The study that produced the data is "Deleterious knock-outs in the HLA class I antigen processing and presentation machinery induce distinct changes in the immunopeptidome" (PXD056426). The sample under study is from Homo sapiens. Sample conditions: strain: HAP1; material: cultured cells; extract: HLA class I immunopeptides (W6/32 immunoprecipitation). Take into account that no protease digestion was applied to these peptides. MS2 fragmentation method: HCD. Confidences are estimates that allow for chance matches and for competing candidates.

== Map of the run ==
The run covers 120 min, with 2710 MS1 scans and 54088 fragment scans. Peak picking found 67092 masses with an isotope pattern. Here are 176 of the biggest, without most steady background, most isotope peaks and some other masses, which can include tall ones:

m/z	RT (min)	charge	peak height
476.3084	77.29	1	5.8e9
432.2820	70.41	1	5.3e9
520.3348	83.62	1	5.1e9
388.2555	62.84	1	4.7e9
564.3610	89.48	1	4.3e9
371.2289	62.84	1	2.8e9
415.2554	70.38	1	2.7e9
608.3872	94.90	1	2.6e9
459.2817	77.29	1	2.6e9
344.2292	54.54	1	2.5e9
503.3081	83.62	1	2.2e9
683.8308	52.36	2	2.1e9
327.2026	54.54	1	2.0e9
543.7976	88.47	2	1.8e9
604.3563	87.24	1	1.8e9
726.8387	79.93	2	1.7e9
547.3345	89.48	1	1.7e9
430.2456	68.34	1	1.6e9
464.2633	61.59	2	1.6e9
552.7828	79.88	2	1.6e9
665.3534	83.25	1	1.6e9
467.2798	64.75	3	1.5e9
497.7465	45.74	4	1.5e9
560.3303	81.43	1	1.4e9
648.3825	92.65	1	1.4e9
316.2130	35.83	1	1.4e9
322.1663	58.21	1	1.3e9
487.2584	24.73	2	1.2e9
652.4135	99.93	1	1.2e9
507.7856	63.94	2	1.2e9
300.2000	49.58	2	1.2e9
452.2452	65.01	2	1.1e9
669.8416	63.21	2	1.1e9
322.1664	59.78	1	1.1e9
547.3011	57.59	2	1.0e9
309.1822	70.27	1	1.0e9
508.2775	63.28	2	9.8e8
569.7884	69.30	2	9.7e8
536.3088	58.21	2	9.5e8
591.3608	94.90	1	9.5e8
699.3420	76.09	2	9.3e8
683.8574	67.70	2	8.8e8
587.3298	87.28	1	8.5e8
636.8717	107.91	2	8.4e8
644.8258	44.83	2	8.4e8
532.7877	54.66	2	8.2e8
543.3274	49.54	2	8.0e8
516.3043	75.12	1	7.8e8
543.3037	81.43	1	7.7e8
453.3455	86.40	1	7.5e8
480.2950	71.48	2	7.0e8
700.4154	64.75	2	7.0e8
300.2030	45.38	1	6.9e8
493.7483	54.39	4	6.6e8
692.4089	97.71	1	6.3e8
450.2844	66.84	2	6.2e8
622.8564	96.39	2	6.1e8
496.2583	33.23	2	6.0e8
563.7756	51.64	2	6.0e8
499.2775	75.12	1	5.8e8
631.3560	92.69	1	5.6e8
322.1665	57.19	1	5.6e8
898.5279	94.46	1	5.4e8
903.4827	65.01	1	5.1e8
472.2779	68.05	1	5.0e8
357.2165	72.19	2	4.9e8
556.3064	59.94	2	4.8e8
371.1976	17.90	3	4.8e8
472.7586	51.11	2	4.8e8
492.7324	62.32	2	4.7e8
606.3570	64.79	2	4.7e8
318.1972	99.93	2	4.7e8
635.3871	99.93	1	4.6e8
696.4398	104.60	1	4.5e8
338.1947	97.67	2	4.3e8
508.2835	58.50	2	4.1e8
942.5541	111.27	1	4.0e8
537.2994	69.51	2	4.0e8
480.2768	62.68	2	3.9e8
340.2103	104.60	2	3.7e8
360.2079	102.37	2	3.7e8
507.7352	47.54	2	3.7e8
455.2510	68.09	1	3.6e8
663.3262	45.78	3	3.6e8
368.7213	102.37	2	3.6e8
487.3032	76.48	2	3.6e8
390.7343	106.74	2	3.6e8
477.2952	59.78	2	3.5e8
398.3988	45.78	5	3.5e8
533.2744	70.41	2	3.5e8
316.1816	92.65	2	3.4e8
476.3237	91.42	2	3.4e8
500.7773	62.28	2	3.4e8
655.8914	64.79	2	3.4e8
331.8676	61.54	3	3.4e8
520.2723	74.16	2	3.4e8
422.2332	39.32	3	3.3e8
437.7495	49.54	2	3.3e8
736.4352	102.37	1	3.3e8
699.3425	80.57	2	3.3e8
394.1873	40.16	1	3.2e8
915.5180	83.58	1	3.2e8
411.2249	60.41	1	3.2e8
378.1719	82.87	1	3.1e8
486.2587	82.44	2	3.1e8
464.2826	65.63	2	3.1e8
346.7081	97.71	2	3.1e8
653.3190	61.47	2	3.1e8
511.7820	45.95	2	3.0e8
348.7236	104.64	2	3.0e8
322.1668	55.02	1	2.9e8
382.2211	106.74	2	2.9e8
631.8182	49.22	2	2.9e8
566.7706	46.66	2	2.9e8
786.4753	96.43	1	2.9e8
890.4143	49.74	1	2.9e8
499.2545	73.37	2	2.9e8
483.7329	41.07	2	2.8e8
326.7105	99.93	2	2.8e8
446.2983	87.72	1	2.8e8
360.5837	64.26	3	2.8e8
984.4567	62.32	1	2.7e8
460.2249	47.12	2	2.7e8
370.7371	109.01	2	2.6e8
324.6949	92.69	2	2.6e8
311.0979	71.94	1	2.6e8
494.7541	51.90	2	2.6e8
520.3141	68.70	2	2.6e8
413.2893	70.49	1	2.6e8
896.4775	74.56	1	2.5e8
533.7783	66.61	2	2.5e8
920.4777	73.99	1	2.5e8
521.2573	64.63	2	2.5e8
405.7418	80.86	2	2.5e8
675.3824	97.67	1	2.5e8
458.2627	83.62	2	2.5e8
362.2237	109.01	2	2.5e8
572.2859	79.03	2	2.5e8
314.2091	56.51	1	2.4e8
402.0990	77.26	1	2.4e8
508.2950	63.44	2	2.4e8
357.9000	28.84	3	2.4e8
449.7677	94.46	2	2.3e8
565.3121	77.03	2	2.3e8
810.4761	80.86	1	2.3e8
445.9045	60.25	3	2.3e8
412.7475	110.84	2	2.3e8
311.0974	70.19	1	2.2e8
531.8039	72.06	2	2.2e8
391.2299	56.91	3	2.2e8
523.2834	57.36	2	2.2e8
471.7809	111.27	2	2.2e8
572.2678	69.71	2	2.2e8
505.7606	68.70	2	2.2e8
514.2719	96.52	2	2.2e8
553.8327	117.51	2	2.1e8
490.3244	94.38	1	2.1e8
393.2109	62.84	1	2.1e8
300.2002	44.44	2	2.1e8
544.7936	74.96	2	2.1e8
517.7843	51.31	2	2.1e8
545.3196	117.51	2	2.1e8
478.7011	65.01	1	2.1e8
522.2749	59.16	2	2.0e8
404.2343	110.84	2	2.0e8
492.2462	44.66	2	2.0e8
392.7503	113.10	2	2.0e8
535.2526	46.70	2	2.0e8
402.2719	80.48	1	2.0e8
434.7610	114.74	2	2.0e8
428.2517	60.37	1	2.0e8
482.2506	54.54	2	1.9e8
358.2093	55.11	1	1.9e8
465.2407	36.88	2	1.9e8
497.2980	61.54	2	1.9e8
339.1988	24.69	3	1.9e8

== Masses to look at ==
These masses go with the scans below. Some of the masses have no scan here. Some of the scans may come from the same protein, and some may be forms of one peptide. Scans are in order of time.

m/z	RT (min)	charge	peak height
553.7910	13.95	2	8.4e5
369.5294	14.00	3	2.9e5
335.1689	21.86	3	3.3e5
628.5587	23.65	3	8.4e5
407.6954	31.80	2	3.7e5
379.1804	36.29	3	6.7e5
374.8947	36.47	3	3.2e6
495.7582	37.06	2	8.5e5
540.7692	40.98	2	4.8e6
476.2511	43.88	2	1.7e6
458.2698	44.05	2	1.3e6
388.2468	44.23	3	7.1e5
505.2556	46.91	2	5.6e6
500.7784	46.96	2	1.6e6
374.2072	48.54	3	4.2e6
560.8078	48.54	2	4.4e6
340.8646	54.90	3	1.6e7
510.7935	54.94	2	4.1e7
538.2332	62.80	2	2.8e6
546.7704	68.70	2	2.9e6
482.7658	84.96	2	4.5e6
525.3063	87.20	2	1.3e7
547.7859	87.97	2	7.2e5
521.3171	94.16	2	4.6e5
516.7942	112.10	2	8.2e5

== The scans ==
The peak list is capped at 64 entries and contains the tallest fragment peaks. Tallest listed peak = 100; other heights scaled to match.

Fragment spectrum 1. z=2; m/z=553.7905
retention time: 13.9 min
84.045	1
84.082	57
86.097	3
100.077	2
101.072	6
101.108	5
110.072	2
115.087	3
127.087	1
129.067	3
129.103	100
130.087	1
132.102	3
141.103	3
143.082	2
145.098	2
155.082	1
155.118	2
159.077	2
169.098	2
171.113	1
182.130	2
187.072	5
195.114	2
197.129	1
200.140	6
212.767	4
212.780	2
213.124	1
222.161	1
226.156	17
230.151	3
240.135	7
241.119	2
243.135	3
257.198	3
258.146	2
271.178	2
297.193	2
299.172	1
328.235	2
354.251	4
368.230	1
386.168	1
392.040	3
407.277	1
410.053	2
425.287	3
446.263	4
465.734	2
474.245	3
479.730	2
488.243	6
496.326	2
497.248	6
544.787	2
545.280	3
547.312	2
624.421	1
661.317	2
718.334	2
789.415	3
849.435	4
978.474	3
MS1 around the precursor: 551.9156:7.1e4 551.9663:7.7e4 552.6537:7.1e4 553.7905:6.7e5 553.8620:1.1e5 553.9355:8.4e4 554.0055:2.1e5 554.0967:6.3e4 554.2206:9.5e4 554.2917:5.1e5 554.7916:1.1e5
Assigned peaks: 84.045 [E-H2O immonium] | 84.082 [K-NH3 immonium] | 86.097 [L/I immonium] | 101.108 [a1] | 132.102 [y1] | 230.151 [a2] | 240.135 [b2-H2O] | 241.119 [b2-NH3] | 243.135 [y2-H2O] | 258.146 [b2] | 446.263 [y4] | 479.730 [b9-NH3++] | 488.243 [b9++] | 544.787 [prec-H2O++] | 545.280 [prec-NH3++] | 547.312 [y5] | 661.317 [b6] | 789.415 [b7] | 849.435 [y8] | 978.474 [y9]
Plausible peptides:
* KESNTTKGEL (confident, 99%)

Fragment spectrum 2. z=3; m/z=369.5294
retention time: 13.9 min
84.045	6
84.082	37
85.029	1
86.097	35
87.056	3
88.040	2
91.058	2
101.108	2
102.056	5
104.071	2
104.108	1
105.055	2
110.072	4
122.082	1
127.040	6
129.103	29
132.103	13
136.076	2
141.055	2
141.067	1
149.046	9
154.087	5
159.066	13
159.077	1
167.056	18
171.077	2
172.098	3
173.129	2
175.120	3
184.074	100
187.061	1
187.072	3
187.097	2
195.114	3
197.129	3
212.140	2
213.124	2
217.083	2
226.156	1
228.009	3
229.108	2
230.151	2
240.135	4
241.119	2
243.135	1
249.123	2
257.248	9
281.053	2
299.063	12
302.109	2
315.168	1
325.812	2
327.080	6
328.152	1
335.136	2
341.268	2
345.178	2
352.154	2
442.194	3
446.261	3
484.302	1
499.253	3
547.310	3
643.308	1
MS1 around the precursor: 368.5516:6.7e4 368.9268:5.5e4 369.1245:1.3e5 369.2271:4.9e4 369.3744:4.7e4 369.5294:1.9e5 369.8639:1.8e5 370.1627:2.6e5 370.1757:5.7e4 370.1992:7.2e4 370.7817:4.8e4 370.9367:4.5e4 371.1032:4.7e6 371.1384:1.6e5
The same neutral mass as scan 1, at another charge and at about the same time. The peaks in common include that scan's y1, y4 and y5.
Assigned peaks: 84.045 [E-H2O immonium] | 84.082 [K-NH3 immonium] | 86.097 [L/I immonium] | 87.056 [N immonium] | 101.108 [a1] | 102.056 [E immonium] | 132.103 [y1] | 230.151 [a2] | 240.135 [b2-H2O] | 241.119 [b2-NH3] | 243.135 [y2-H2O] | 328.152 [b3-NH3] | 345.178 [b3] | 442.194 [b4-NH3] | 446.261 [y4] | 547.310 [y5] | 643.308 [b6-H2O]
Plausible peptides:
* KESNTTKGEL (probable, 90%)

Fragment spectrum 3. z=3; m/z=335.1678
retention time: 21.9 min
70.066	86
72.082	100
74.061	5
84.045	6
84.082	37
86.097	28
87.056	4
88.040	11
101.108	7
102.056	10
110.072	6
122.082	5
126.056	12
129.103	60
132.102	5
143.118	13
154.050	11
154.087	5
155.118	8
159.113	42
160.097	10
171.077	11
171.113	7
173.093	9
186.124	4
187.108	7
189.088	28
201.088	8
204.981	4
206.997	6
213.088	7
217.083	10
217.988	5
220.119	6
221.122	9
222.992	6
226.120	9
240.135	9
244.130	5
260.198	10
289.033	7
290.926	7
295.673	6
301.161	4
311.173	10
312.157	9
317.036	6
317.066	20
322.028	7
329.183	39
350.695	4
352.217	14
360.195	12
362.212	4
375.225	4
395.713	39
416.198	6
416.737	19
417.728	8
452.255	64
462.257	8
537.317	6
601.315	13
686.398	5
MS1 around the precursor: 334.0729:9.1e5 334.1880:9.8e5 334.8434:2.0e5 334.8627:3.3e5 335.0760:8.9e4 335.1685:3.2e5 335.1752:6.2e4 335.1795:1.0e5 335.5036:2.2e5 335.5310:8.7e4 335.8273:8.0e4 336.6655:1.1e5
Assigned peaks: 72.082 [V immonium] | 84.045 [E-H2O immonium] | 84.082 [K-NH3 immonium] | 86.097 [L/I immonium] | 101.108 [K immonium] | 102.056 [E immonium] | 110.072 [H immonium] | 132.102 [y1] | 189.088 [a2] | 217.083 [b2] | 226.120 [internal-SVG-H2O] | 244.130 [internal-SVG] | 301.161 [y5++] | 350.695 [y6++] | 416.198 [y3] | 537.317 [y5-CH4SO] | 601.315 [y5]
Plausible peptides:
* SESVGKHM(+15.99)L (probable, 90%)

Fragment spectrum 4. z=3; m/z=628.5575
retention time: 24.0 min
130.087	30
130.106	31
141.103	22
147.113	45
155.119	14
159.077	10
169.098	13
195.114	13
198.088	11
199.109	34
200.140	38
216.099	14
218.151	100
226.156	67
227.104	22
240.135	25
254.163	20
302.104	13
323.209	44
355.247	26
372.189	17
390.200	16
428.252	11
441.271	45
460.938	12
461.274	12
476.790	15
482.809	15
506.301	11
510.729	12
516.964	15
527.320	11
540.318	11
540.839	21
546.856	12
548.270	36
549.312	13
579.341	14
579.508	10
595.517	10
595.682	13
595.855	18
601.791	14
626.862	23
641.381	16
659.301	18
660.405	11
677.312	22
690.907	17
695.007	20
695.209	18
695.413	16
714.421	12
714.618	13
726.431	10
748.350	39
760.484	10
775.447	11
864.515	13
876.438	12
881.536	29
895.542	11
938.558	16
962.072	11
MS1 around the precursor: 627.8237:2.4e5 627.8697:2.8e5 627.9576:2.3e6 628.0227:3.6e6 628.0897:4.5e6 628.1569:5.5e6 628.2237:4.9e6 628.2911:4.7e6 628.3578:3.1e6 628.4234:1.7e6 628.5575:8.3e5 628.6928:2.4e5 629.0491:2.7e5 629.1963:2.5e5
Assigned peaks: -
Plausible peptides: unassigned

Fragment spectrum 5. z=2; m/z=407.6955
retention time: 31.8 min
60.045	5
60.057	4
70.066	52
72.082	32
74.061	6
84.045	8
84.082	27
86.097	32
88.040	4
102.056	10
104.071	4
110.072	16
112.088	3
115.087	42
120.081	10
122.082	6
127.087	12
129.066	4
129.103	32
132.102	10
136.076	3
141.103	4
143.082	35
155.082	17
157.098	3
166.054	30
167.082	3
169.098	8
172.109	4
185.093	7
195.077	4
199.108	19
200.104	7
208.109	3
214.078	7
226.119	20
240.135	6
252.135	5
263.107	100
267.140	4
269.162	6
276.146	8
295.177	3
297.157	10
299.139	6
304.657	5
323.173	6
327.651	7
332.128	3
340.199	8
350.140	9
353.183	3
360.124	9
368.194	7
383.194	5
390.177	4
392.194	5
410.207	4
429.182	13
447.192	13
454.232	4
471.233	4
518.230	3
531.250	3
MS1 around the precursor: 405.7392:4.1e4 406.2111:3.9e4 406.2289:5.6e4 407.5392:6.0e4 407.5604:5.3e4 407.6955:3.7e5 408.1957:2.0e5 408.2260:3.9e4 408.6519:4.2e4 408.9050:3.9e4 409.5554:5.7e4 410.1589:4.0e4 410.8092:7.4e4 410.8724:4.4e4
Assigned peaks: 60.045 [S immonium] | 70.066 [P immonium] | 102.056 [y1-CH4SO] | 115.087 [a2] | 127.087 [internal-GP-CO] | 129.066 [internal-AG] | 141.103 [internal-PA-CO] | 143.082 [b2] | 155.082 [internal-GP] | 157.098 [internal-PS-CO] | 166.054 [y1] | 167.082 [internal-PS-H2O] | 169.098 [internal-PA] | 172.109 [a3] | 185.093 [internal-PS] | 199.108 [y2-CH4SO] | 200.104 [b3] | 226.119 [internal-AGP] | 263.107 [y2] | 269.162 [a4] | 297.157 [b4] | 323.173 [internal-GPAP] | 332.128 [y3-H2O] | 340.199 [a5] | 350.140 [y3] | 353.183 [internal-PAPS] | 368.194 [b5] | 383.194 [y4-CH4SO] | 429.182 [y4-H2O] | 447.192 [y4] | 454.232 [y5-CH4SO] | 518.230 [y5]
Plausible peptides:
* AAGPAPSPM(+15.99) (confident, 99%)

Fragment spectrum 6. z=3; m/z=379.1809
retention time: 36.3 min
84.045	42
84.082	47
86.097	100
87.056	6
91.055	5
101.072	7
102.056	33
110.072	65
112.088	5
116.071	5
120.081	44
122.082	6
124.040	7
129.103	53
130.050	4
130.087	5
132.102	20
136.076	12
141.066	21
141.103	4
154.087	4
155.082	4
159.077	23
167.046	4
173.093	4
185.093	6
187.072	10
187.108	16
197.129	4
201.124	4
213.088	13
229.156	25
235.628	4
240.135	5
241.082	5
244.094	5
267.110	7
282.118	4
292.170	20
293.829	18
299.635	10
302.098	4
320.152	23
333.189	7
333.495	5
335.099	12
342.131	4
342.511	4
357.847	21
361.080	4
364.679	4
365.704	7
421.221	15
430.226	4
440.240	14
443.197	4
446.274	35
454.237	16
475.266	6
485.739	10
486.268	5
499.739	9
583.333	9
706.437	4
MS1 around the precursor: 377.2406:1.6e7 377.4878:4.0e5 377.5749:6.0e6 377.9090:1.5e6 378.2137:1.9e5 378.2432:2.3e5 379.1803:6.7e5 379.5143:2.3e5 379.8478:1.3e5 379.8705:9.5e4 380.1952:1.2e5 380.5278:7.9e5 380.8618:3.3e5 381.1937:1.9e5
Assigned peaks: 84.045 [E-H2O immonium] | 86.097 [L/I immonium] | 102.056 [E immonium] | 110.072 [H immonium] | 112.088 [R-NH3 immonium] | 120.081 [F immonium] | 132.102 [y1] | 213.088 [b2-CH4SO] | 292.170 [y5++] | 342.131 [b3-CH4SO] | 357.847 [prec-CH4SO+++] | 365.704 [y6++] | 421.221 [y7-H2O++] | 430.226 [y7++] | 446.274 [y4] | 485.739 [y8-H2O++] | 583.333 [y5]
Plausible peptides:
* M(+15.99)EEFHGRTL (confident, 99%)

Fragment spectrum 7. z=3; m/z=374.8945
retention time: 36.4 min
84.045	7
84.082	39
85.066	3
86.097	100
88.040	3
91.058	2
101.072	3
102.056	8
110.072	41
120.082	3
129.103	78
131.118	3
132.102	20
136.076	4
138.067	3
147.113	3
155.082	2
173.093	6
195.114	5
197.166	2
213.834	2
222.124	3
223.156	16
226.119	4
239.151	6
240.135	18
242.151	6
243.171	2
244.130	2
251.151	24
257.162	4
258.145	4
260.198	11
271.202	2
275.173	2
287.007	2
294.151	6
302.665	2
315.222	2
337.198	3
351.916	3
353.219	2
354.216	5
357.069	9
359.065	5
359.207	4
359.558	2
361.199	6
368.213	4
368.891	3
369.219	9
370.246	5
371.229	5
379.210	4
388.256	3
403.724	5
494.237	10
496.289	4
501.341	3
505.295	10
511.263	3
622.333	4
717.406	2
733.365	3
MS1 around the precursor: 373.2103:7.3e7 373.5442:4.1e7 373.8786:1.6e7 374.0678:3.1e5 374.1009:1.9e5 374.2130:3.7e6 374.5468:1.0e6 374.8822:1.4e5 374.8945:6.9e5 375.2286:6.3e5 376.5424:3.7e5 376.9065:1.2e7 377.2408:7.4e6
Assigned peaks: 84.045 [Q-NH3 immonium] | 84.082 [K-NH3 immonium] | 86.097 [L/I immonium] | 88.040 [D immonium] | 101.072 [Q immonium] | 110.072 [H immonium] | 132.102 [y1] | 223.156 [a2] | 242.151 [internal-LQ] | 243.171 [y2-NH3] | 244.130 [internal-DK] | 251.151 [b2] | 257.162 [internal-QK] | 260.198 [y2] | 302.665 [b5-H2O++] | 315.222 [y5++] | 359.207 [b6-H2O++] | 361.199 [b3-H2O] | 368.213 [b6++] | 368.891 [prec-H2O+++] | 369.219 [prec-NH3+++] | 370.246 [y3-H2O] | 371.229 [y3-NH3] | 379.210 [b3] | 388.256 [y3] | 494.237 [b4] | 496.289 [b8++] | 501.341 [y4] | 622.333 [b5] | 717.406 [b6-H2O]
Plausible peptides:
* HLQDKIQKL (confident, 99%)

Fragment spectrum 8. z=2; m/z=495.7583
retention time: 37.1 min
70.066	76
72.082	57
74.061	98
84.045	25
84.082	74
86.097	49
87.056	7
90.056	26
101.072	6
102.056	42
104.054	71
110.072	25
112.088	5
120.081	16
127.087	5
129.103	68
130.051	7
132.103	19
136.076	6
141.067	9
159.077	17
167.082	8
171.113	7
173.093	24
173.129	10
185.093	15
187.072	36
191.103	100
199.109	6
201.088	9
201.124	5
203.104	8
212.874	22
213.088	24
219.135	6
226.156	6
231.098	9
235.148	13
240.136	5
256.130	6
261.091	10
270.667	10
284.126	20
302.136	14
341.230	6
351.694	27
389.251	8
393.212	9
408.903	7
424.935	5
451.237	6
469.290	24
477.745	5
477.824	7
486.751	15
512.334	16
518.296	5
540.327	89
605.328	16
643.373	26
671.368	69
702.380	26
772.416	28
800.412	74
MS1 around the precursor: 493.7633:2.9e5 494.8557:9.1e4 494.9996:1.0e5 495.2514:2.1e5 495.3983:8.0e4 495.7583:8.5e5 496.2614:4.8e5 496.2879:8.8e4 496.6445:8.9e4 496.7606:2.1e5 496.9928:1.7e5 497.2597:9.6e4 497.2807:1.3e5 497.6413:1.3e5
Assigned peaks: 74.061 [T immonium] | 84.045 [E-H2O immonium] | 86.097 [L/I immonium] | 90.056 [y1] | 101.072 [Q immonium] | 102.056 [E immonium] | 104.054 [M immonium] | 112.088 [R-NH3 immonium] | 173.093 [y2-H2O] | 191.103 [y2] | 235.148 [b4++] | 270.667 [b5++] | 302.136 [y3-H2O] | 341.230 [b3] | 451.237 [b8++] | 469.290 [b4] | 486.751 [prec-H2O++] | 512.334 [a5] | 540.327 [b5] | 643.373 [a6] | 671.368 [b6] | 772.416 [a7] | 800.412 [b7]
Plausible peptides:
* RLAQAMETA (confident, 99%)

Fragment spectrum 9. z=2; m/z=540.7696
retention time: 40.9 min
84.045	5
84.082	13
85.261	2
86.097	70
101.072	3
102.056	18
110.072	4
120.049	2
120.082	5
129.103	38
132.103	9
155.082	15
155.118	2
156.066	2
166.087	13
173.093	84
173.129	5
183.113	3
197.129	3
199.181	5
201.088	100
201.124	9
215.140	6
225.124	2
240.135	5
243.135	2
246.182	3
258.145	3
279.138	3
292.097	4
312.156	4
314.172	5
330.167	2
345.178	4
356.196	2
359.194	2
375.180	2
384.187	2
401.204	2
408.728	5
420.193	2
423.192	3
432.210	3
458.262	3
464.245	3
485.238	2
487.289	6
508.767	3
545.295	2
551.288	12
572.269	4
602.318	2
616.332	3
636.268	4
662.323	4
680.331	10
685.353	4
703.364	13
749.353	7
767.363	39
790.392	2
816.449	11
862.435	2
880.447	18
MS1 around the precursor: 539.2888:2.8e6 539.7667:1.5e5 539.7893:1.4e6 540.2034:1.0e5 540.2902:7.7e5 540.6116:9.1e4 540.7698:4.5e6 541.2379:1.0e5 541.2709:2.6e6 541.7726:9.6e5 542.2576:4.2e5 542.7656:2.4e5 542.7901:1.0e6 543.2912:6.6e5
Assigned peaks: 84.045 [E-H2O immonium] | 84.082 [K-NH3 immonium] | 86.097 [L/I immonium] | 102.056 [E immonium] | 132.103 [y1] | 173.093 [a2] | 173.129 [internal-LS-CO] | 183.113 [internal-LS-H2O] | 201.088 [b2] | 201.124 [internal-LS] | 215.140 [y2-CH4SO] | 225.124 [internal-EL-H2O] | 240.135 [internal-EK-H2O] | 243.135 [internal-EL] | 258.145 [internal-EK] | 279.138 [y2] | 292.097 [internal-SGM(+15.99)] | 312.156 [internal-ELS-H2O] | 314.172 [b3] | 330.167 [internal-ELS] | 345.178 [internal-SEK] | 359.194 [y4-CH4SO] | 375.180 [y7-H2O++] | 384.187 [y7++] | 401.204 [b4] | 420.193 [internal-KSGM(+15.99)] | 423.192 [y4] | 432.210 [y8-NH3++] | 458.262 [internal-LSEK] | 487.289 [y5-CH4SO] | 508.767 [prec-CH4SO++] | 551.288 [y5] | 616.332 [y6-CH4SO] | 662.323 [y6-H2O] | 680.331 [y6] | 703.364 [y7-CH4SO] | 749.353 [y7-H2O] | 767.363 [y7] | 816.449 [y8-CH4SO] | 862.435 [y8-H2O] | 880.447 [y8]
Plausible peptides:
* AELSEKSGM(+15.99)L (confident, 99%)

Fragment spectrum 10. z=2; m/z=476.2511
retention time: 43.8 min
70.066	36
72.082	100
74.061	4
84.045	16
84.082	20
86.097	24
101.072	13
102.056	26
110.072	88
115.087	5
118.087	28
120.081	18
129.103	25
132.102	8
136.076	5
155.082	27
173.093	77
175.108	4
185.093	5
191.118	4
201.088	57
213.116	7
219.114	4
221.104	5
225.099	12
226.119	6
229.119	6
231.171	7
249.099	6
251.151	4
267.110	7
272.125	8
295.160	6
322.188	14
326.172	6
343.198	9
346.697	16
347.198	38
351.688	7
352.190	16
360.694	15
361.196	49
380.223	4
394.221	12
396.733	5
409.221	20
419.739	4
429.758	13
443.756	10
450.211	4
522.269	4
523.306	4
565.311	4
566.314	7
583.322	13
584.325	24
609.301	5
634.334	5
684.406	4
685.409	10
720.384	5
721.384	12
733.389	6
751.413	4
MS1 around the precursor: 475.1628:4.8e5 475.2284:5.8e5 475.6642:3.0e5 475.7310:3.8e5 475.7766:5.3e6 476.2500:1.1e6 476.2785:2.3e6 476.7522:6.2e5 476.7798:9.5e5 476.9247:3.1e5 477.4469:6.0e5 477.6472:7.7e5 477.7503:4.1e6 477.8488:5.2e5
Assigned peaks: 70.066 [P immonium] | 72.082 [V immonium] | 84.045 [E-H2O immonium] | 86.097 [L/I immonium] | 101.072 [Q immonium] | 102.056 [E immonium] | 110.072 [H immonium] | 118.087 [y1] | 173.093 [a2] | 185.093 [internal-SP] | 201.088 [b2] | 225.099 [internal-HS] | 226.119 [internal-PQ] | 229.119 [y2-NH3] | 251.151 [internal-IH] | 272.125 [b3] | 322.188 [internal-AIH] | 326.172 [y3-NH3] | 343.198 [y3] | 409.221 [internal-AIHS] | 450.211 [internal-HSPQ] | 522.269 [b5] | 609.301 [b6] | 751.413 [y7]
Plausible peptides:
* AEAIHSPQV (confident, 99%)

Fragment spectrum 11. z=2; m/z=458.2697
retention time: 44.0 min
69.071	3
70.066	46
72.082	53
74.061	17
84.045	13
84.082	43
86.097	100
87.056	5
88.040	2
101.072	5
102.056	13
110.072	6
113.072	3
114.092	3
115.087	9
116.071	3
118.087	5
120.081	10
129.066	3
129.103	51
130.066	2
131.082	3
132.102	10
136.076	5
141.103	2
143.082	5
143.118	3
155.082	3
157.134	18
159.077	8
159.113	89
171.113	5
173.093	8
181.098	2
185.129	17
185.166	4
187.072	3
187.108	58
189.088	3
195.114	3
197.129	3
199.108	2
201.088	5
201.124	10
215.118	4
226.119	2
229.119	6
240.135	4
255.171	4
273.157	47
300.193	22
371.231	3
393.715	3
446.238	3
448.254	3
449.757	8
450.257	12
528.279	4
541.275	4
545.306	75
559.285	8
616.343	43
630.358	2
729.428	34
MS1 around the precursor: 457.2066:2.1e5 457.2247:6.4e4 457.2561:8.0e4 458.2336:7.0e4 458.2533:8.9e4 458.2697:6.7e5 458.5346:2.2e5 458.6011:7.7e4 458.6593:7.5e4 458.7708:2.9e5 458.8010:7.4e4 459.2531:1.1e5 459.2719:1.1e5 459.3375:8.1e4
Assigned peaks: 70.066 [P immonium] | 72.082 [V immonium] | 86.097 [L/I immonium] | 118.087 [y1] | 157.134 [internal-IA-CO] | 159.113 [a2] | 185.129 [internal-IA] | 187.108 [b2] | 273.157 [y5++] | 300.193 [b3] | 371.231 [b4] | 448.254 [y4] | 449.757 [prec-NH3++] | 528.279 [y5-NH3] | 545.306 [y5] | 616.343 [y6] | 729.428 [y7]
Plausible peptides:
* SVIAPSRSV (confident, 99%)

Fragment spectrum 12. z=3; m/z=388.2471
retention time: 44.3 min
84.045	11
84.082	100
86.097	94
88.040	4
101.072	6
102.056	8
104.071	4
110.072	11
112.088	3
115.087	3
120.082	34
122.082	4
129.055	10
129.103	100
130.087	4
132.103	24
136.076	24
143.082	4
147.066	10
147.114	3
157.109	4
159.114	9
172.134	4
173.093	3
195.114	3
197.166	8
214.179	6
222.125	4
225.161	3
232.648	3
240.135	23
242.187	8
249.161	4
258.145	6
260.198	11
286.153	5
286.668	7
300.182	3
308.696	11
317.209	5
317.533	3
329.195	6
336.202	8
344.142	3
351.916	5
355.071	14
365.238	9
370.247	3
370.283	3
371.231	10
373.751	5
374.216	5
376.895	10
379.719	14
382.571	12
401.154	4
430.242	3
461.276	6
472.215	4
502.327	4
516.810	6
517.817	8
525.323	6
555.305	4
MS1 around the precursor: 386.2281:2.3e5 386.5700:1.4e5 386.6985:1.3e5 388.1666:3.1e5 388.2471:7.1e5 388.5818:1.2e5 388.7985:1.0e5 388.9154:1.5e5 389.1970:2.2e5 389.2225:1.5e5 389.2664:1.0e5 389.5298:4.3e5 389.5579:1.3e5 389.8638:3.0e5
Assigned peaks: 84.045 [E-H2O immonium] | 84.082 [K-NH3 immonium] | 86.097 [L/I immonium] | 101.072 [Q immonium] | 102.056 [E immonium] | 132.103 [y1] | 136.076 [Y immonium] | 225.161 [b2-NH3] | 242.187 [b2] | 260.198 [y2] | 370.247 [internal-LKQ] | 370.283 [b3] | 371.231 [y3-H2O] | 382.571 [prec-NH3+++] | 461.276 [y7++] | 502.327 [y4] | 517.817 [y8++]
Plausible peptides:
* KLKQYIEKL (probable, 90%)
* KLKEYLQIK (unlikely, 5%)
The fragments do not clearly separate these candidates.

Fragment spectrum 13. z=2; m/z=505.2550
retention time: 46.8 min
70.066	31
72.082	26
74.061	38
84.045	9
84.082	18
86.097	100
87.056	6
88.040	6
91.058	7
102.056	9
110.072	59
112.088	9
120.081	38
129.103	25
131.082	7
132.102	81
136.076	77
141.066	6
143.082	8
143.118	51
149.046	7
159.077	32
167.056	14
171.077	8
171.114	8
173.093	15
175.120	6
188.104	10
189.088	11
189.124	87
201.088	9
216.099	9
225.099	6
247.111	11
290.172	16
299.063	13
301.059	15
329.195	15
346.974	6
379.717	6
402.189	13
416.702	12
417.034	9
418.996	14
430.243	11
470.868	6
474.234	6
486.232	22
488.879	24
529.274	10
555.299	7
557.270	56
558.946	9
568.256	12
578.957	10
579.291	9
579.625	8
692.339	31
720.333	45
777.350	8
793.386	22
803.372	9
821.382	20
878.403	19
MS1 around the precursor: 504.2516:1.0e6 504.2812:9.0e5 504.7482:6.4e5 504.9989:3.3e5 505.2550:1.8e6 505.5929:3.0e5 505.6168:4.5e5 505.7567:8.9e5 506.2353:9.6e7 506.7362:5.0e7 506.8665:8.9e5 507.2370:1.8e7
Assigned peaks: 74.061 [T immonium] | 84.045 [E-H2O immonium] | 86.097 [L/I immonium] | 102.056 [E immonium] | 112.088 [R-NH3 immonium] | 131.082 [internal-TG-CO] | 132.102 [y1] | 136.076 [Y immonium] | 141.066 [internal-TG-H2O] | 159.077 [internal-TG] | 171.114 [y2-H2O] | 173.093 [internal-EA-CO] | 189.124 [y2] | 201.088 [internal-EA] | 290.172 [y3] | 329.195 [a3] | 402.189 [b7-H2O++] | 486.232 [b4] | 529.274 [a5] | 557.270 [b5] | 692.339 [a6] | 720.333 [b6] | 793.386 [a7] | 803.372 [b7-H2O] | 821.382 [b7] | 878.403 [b8]
Plausible peptides:
* REAEAYTGL (confident, 99%)

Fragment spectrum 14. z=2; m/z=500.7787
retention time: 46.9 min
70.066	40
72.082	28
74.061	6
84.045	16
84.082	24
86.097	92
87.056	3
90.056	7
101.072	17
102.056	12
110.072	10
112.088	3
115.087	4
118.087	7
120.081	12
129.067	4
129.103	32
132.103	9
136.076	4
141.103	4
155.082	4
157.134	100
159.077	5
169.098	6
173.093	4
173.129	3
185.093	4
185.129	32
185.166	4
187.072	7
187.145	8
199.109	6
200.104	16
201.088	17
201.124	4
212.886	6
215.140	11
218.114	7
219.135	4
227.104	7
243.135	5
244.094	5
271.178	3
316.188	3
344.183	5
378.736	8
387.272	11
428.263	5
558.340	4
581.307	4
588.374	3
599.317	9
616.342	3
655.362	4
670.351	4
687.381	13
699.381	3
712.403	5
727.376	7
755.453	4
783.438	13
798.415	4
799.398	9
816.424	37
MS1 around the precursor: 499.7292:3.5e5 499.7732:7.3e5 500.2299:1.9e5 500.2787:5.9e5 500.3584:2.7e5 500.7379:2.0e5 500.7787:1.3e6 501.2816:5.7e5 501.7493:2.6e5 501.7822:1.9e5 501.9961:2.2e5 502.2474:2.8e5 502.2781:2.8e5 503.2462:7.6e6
Assigned peaks: 84.045 [E-H2O immonium] | 86.097 [L/I immonium] | 90.056 [y1] | 101.072 [Q immonium] | 102.056 [E immonium] | 112.088 [R-NH3 immonium] | 157.134 [a2] | 185.129 [b2] | 200.104 [y2-H2O] | 201.088 [y2-NH3] | 215.140 [internal-LE-CO] | 218.114 [y2] | 243.135 [internal-LE] | 558.340 [y5] | 581.307 [b5-H2O] | 599.317 [b5] | 670.351 [y6-NH3] | 687.381 [y6] | 712.403 [b6] | 783.438 [b7] | 798.415 [y7-H2O] | 799.398 [y7-NH3] | 816.424 [y7]
Plausible peptides:
* ALEERLAQA (confident, 99%)

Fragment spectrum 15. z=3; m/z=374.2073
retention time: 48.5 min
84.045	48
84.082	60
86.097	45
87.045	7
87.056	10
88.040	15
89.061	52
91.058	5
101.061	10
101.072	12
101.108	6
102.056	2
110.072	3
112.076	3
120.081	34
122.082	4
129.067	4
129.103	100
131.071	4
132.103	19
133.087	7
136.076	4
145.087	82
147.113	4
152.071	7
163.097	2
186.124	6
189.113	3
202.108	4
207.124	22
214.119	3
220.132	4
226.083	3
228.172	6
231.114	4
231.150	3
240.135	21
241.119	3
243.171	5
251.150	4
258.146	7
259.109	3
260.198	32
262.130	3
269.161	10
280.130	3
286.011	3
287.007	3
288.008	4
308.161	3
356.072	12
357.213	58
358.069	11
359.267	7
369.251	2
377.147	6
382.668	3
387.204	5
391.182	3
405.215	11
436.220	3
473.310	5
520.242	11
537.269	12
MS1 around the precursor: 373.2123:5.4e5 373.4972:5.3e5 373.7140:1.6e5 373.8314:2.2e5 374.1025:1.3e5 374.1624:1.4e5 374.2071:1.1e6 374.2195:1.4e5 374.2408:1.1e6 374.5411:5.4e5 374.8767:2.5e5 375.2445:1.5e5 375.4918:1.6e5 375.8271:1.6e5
Assigned peaks: 84.045 [E-H2O immonium] | 84.082 [K-NH3 immonium] | 86.097 [L/I immonium] | 87.056 [N immonium] | 88.040 [D immonium] | 101.072 [Q immonium] | 101.108 [a1] | 102.056 [E immonium] | 120.081 [F immonium] | 132.103 [y1] | 240.135 [b2-H2O] | 241.119 [b2-NH3] | 243.171 [y2-NH3] | 258.146 [b2] | 260.198 [y2] | 359.267 [y3] | 387.204 [b3-H2O] | 405.215 [b3] | 473.310 [y4] | 520.242 [b4]
Plausible peptides:
* KEFDQNVKL (confident, 99%)

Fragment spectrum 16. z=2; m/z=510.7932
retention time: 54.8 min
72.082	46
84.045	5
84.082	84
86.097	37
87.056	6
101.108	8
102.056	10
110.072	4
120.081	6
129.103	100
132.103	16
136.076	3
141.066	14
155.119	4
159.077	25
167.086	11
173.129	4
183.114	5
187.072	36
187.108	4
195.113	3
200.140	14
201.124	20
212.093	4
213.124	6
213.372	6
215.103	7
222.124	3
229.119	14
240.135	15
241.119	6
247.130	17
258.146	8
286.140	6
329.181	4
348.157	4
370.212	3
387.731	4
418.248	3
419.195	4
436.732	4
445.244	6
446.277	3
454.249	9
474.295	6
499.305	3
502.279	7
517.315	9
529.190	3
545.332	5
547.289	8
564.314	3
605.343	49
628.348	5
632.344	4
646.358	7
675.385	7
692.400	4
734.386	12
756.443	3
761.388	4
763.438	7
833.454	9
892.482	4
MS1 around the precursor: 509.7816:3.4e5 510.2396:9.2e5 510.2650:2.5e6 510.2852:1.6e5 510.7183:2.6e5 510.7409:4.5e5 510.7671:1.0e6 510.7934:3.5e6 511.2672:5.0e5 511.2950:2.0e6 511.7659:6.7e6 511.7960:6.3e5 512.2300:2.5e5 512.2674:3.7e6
Assigned peaks: 72.082 [V immonium] | 84.045 [E-H2O immonium] | 84.082 [K-NH3 immonium] | 86.097 [L/I immonium] | 101.108 [a1] | 102.056 [E immonium] | 120.081 [F immonium] | 132.103 [y1] | 229.119 [y2-H2O] | 240.135 [b2-H2O] | 241.119 [b2-NH3] | 247.130 [y2] | 258.146 [b2] | 329.181 [b3] | 348.157 [internal-EAF] | 387.731 [b7++] | 418.248 [internal-AFAK] | 419.195 [internal-EAFA] | 436.732 [b8-NH3++] | 445.244 [b8++] | 446.277 [internal-FAKV] | 474.295 [y4] | 502.279 [prec-NH3++] | 545.332 [y5] | 547.289 [b5] | 675.385 [b6] | 692.400 [y6] | 756.443 [b7-H2O] | 763.438 [y7] | 892.482 [y8]
Plausible peptides:
* KEAFAKVDL (confident, 99%)
Probable co-eluting peptide: GEVEPRGYL (2+, m/z 510.26): 187.072 [b2] | 286.140 [b3] | 605.343 [y5] | 734.386 [y6] | 833.454 [y7]

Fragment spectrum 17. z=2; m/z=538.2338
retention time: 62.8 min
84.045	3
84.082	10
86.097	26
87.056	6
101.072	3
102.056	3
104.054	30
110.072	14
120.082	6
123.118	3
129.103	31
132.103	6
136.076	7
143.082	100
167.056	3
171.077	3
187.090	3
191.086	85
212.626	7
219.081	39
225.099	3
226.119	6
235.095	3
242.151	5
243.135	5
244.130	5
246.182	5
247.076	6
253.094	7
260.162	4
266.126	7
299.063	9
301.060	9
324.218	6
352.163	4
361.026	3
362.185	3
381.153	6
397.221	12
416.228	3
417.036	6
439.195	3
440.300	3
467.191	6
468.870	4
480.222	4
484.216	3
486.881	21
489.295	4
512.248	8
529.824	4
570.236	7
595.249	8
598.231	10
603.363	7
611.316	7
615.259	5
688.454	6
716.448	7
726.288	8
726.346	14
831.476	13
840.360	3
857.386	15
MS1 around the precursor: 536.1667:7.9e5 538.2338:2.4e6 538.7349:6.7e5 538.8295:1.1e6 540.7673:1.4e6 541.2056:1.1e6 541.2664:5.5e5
Assigned peaks: 84.045 [Q-NH3 immonium] | 86.097 [L/I immonium] | 101.072 [Q immonium] | 104.054 [M immonium] | 110.072 [H immonium] | 132.103 [y1] | 191.086 [a2] | 219.081 [b2] | 242.151 [y2-H2O] | 243.135 [y2-NH3] | 260.162 [y2] | 352.163 [internal-VDH] | 381.153 [internal-DHQ] | 397.221 [y3] | 467.191 [internal-DVDH] | 480.222 [internal-VDHQ] | 512.248 [y4] | 611.316 [y5] | 726.346 [y6] | 840.360 [y7-NH3] | 857.386 [y7]
Plausible peptides:
* SMMDVDHQI (confident, 99%)
Probable co-eluting peptide: RLAVYIDKV (2+, m/z 538.83): 246.182 [y2] | 440.300 [b4] | 603.363 [b5] | 716.448 [b6] | 831.476 [b7]

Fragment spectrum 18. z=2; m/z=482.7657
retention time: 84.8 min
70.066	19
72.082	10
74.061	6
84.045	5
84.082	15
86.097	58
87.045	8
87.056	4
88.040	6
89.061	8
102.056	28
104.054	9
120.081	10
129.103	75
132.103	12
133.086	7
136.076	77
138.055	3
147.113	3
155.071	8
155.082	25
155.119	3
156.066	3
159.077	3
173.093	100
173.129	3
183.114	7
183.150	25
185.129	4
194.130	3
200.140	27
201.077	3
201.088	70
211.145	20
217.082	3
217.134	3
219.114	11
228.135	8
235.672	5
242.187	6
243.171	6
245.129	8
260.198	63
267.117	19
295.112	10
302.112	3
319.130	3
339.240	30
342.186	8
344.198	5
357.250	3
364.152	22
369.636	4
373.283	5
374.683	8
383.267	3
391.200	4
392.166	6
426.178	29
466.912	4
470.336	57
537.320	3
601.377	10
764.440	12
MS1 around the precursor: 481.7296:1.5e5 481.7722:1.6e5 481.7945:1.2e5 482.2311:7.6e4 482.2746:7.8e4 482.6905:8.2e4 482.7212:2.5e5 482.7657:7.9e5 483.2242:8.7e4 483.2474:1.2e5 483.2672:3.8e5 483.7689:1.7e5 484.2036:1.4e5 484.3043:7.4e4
Assigned peaks: 70.066 [P immonium] | 84.045 [E-H2O immonium] | 84.082 [K-NH3 immonium] | 86.097 [L/I immonium] | 102.056 [E immonium] | 104.054 [M immonium] | 132.103 [y1] | 136.076 [Y immonium] | 173.093 [a2] | 183.150 [internal-PI-CO] | 201.088 [b2] | 211.145 [internal-PI] | 235.672 [y4++] | 242.187 [y2-H2O] | 243.171 [y2-NH3] | 260.198 [y2] | 267.117 [internal-YM-CO] | 295.112 [internal-YM] | 339.240 [internal-PIK] | 342.186 [internal-MPI] | 364.152 [b3] | 373.283 [y3] | 392.166 [internal-YMP] | 470.336 [y4] | 601.377 [y5] | 764.440 [y6]
Plausible peptides:
* AEYMPIKL (confident, 99%)

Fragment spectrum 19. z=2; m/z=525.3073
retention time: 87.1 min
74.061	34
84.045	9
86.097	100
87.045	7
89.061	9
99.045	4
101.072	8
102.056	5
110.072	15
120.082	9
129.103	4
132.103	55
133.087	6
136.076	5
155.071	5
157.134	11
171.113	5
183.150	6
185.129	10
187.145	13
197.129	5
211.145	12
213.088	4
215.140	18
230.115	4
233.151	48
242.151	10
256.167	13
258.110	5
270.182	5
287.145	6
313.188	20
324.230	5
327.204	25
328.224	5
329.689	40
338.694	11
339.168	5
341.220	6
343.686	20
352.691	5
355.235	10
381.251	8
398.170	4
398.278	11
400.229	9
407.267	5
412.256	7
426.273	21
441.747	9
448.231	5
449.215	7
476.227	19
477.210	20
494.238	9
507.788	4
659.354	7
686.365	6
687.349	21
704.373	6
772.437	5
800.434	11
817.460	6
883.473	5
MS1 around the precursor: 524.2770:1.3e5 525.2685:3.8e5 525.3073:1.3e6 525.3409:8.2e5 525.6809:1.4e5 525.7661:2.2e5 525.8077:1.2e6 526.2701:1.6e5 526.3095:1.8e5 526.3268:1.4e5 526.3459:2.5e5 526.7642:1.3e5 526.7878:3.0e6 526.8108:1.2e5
Assigned peaks: 74.061 [T immonium] | 84.045 [E-H2O immonium] | 86.097 [L/I immonium] | 101.072 [a1] | 102.056 [E immonium] | 110.072 [H immonium] | 132.103 [y1] | 183.150 [internal-PL-CO] | 211.145 [internal-PL] | 215.140 [y2-H2O] | 230.115 [a2] | 233.151 [y2] | 258.110 [b2] | 287.145 [b5-H2O++] | 324.230 [internal-PLL] | 328.224 [y3-H2O] | 339.168 [b3-H2O] | 343.686 [b6-H2O++] | 352.691 [b6++] | 400.229 [b7-H2O++] | 476.227 [b4-H2O] | 477.210 [b4-NH3] | 494.238 [b4] | 686.365 [b6-H2O] | 687.349 [b6-NH3] | 704.373 [b6] | 800.434 [b7-NH3] | 817.460 [b7]
Plausible peptides:
* QEVHPLLTL (confident, 99%)

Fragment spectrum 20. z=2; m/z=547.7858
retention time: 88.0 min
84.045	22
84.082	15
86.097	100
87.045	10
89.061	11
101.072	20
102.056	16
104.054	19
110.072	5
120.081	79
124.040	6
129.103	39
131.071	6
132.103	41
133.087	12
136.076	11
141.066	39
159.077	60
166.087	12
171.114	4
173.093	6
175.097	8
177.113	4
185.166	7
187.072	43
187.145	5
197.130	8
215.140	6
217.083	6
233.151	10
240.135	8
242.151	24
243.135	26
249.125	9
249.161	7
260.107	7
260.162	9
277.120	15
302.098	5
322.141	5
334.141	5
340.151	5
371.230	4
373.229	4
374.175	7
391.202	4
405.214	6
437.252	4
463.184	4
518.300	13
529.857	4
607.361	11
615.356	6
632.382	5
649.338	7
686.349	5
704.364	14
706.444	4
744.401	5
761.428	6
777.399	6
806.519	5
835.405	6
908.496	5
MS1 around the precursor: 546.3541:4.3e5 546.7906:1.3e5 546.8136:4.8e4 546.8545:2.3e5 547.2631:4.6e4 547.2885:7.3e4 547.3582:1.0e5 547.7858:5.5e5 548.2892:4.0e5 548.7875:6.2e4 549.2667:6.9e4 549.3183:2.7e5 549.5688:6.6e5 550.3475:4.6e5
Assigned peaks: 84.045 [E-H2O immonium] | 84.082 [K-NH3 immonium] | 86.097 [L/I immonium] | 101.072 [Q immonium] | 102.056 [E immonium] | 104.054 [M immonium] | 120.081 [F immonium] | 132.103 [y1] | 159.077 [a2] | 187.072 [b2] | 242.151 [y2-H2O] | 243.135 [y2-NH3] | 249.125 [internal-EF-CO] | 260.107 [internal-MQ] | 260.162 [y2] | 277.120 [internal-EF] | 334.141 [b3] | 371.230 [internal-EKI] | 373.229 [internal-KIM] | 374.175 [y3-NH3] | 391.202 [y3] | 405.214 [internal-FEK] | 463.184 [b4] | 518.300 [internal-FEKI] | 615.356 [y5-NH3] | 632.382 [y5] | 686.349 [b6-H2O] | 704.364 [b6] | 744.401 [y6-NH3] | 761.428 [y6] | 835.405 [b7] | 908.496 [y7]
Plausible peptides:
* GEFEKIMQL (confident, 99%)

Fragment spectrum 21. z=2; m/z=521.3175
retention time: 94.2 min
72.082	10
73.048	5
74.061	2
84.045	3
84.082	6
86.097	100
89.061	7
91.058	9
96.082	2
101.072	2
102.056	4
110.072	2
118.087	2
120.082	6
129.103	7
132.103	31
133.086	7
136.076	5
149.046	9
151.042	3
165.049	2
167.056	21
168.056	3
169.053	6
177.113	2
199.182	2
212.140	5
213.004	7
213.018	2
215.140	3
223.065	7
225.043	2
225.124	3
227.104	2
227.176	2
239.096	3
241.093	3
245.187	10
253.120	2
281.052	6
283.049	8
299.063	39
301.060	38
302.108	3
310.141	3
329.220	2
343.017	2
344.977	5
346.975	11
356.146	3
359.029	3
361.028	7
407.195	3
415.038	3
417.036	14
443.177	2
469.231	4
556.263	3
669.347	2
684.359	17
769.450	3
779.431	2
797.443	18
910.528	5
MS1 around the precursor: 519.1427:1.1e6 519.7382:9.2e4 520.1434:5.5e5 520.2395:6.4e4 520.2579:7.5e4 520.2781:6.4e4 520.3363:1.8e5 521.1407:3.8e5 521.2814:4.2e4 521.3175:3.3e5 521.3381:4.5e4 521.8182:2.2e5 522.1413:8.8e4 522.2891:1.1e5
Assigned peaks: 84.045 [E-H2O immonium] | 84.082 [K-NH3 immonium] | 86.097 [L/I immonium] | 102.056 [E immonium] | 132.103 [y1] | 227.176 [y2-H2O] | 245.187 [y2] | 329.220 [b3] | 356.146 [internal-PEE] | 443.177 [internal-SPEE] | 469.231 [internal-PEEL] | 684.359 [b6] | 769.450 [a7] | 779.431 [b7-H2O] | 797.443 [b7] | 910.528 [b8]
Plausible peptides:
* KLSPEELLL (probable, 95%)

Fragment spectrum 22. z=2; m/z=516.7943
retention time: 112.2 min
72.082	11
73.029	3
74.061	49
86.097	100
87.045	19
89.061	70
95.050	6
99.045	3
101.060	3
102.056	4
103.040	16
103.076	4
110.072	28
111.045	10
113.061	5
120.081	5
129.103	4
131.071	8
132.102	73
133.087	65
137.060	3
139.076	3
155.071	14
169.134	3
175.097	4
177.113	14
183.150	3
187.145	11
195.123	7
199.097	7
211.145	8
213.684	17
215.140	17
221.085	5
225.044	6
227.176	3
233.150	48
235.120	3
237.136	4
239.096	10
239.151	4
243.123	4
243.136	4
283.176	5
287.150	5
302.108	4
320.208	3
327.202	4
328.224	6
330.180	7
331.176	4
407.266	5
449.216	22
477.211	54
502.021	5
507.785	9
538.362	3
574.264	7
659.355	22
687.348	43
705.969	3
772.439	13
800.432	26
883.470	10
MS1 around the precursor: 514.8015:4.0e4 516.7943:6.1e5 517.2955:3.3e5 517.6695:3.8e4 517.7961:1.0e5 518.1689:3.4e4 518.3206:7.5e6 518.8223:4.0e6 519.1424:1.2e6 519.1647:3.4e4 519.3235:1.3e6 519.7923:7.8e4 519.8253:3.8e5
Relative to scan 19, this peptide measures about 17.03 Da lighter. Recurring here: that scan's y1 and y2. Shifted by that mass: that scan's b4 to 477.211, b6 to 687.348, b7 to 800.432.
Assigned peaks: 72.082 [V immonium] | 74.061 [T immonium] | 86.097 [L/I immonium] | 102.056 [E immonium] | 110.072 [H immonium] | 132.102 [y1] | 183.150 [internal-PL-CO] | 211.145 [internal-PL] | 215.140 [y2-H2O] | 227.176 [internal-LL] | 233.150 [y2] | 235.120 [internal-HP] | 237.136 [internal-VH] | 328.224 [y3-H2O] | 449.216 [a4] | 477.211 [b4] | 507.785 [prec-H2O++] | 538.362 [y5-H2O] | 574.264 [b5] | 659.355 [a6] | 687.348 [b6] | 772.439 [a7] | 800.432 [b7] | 883.470 [b8-H2O]
Plausible peptides:
* (-17.03)-QEVHPLLTL (confident, 99%)

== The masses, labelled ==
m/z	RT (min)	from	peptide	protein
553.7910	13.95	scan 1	KESNTTKGEL	TPR
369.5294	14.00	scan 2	KESNTTKGEL	TPR
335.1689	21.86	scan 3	SESVGKHM(+15.99)L	UBXN7
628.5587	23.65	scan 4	unknown	-
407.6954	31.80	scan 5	AAGPAPSPM(+15.99)	CDC20
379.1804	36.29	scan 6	M(+15.99)EEFHGRTL	CRBN
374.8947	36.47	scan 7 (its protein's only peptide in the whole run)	HLQDKIQKL	SAP30BP (rests on one peptide)
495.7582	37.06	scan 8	RLAQAMETA	PJA2 (or a close relative)
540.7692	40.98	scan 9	AELSEKSGM(+15.99)L	TPR
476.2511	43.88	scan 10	AEAIHSPQV	TPR
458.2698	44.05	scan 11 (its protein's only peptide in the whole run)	SVIAPSRSV	ALKBH4 (rests on one peptide)
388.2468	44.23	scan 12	KLKQYIEKL	ASAP1
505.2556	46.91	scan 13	REAEAYTGL	PJA2
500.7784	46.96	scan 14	ALEERLAQA	PJA2 (or a close relative)
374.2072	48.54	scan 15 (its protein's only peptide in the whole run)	KEFDQNVKL	CHORDC1 (rests on one peptide)
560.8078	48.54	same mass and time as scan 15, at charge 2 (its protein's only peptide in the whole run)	KEFDQNVKL	CHORDC1 (rests on one peptide)
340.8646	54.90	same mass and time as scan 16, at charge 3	KEAFAKVDL	PLS3
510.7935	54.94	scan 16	KEAFAKVDL	PLS3
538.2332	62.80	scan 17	SMMDVDHQI	CCT5
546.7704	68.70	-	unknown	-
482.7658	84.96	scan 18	AEYMPIKL	SBNO1
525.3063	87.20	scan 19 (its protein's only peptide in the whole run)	QEVHPLLTL	MAU2 (rests on one peptide)
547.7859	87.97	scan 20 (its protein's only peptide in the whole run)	GEFEKIMQL	TATDN3 (rests on one peptide)
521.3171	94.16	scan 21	KLSPEELLL	PLS3 (or a close relative)
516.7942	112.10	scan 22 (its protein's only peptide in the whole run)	(-17.03)-QEVHPLLTL	MAU2 (rests on one peptide)

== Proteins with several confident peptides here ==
- Scans 1, 2, 9 and 10: 3 peptides of Nucleoprotein TPR (TPR, P12270). These scans cover residues 153-162, 1312-1321 and 2150-2158 of its 2363 residues.
- Scans 8, 13 and 14: 3 peptides of E3 ubiquitin-protein ligase Praja-2 (PJA2, O43164). These scans cover residues 207-215 and 578-590 of its 708 residues. 2 of the peptides could also come from a close relative.
- Scans 16 and 21: 2 peptides of Plastin-3 (PLS3, P13797). These scans cover residues 18-26 and 266-274 of its 630 residues. 1 of the peptides could also come from a close relative.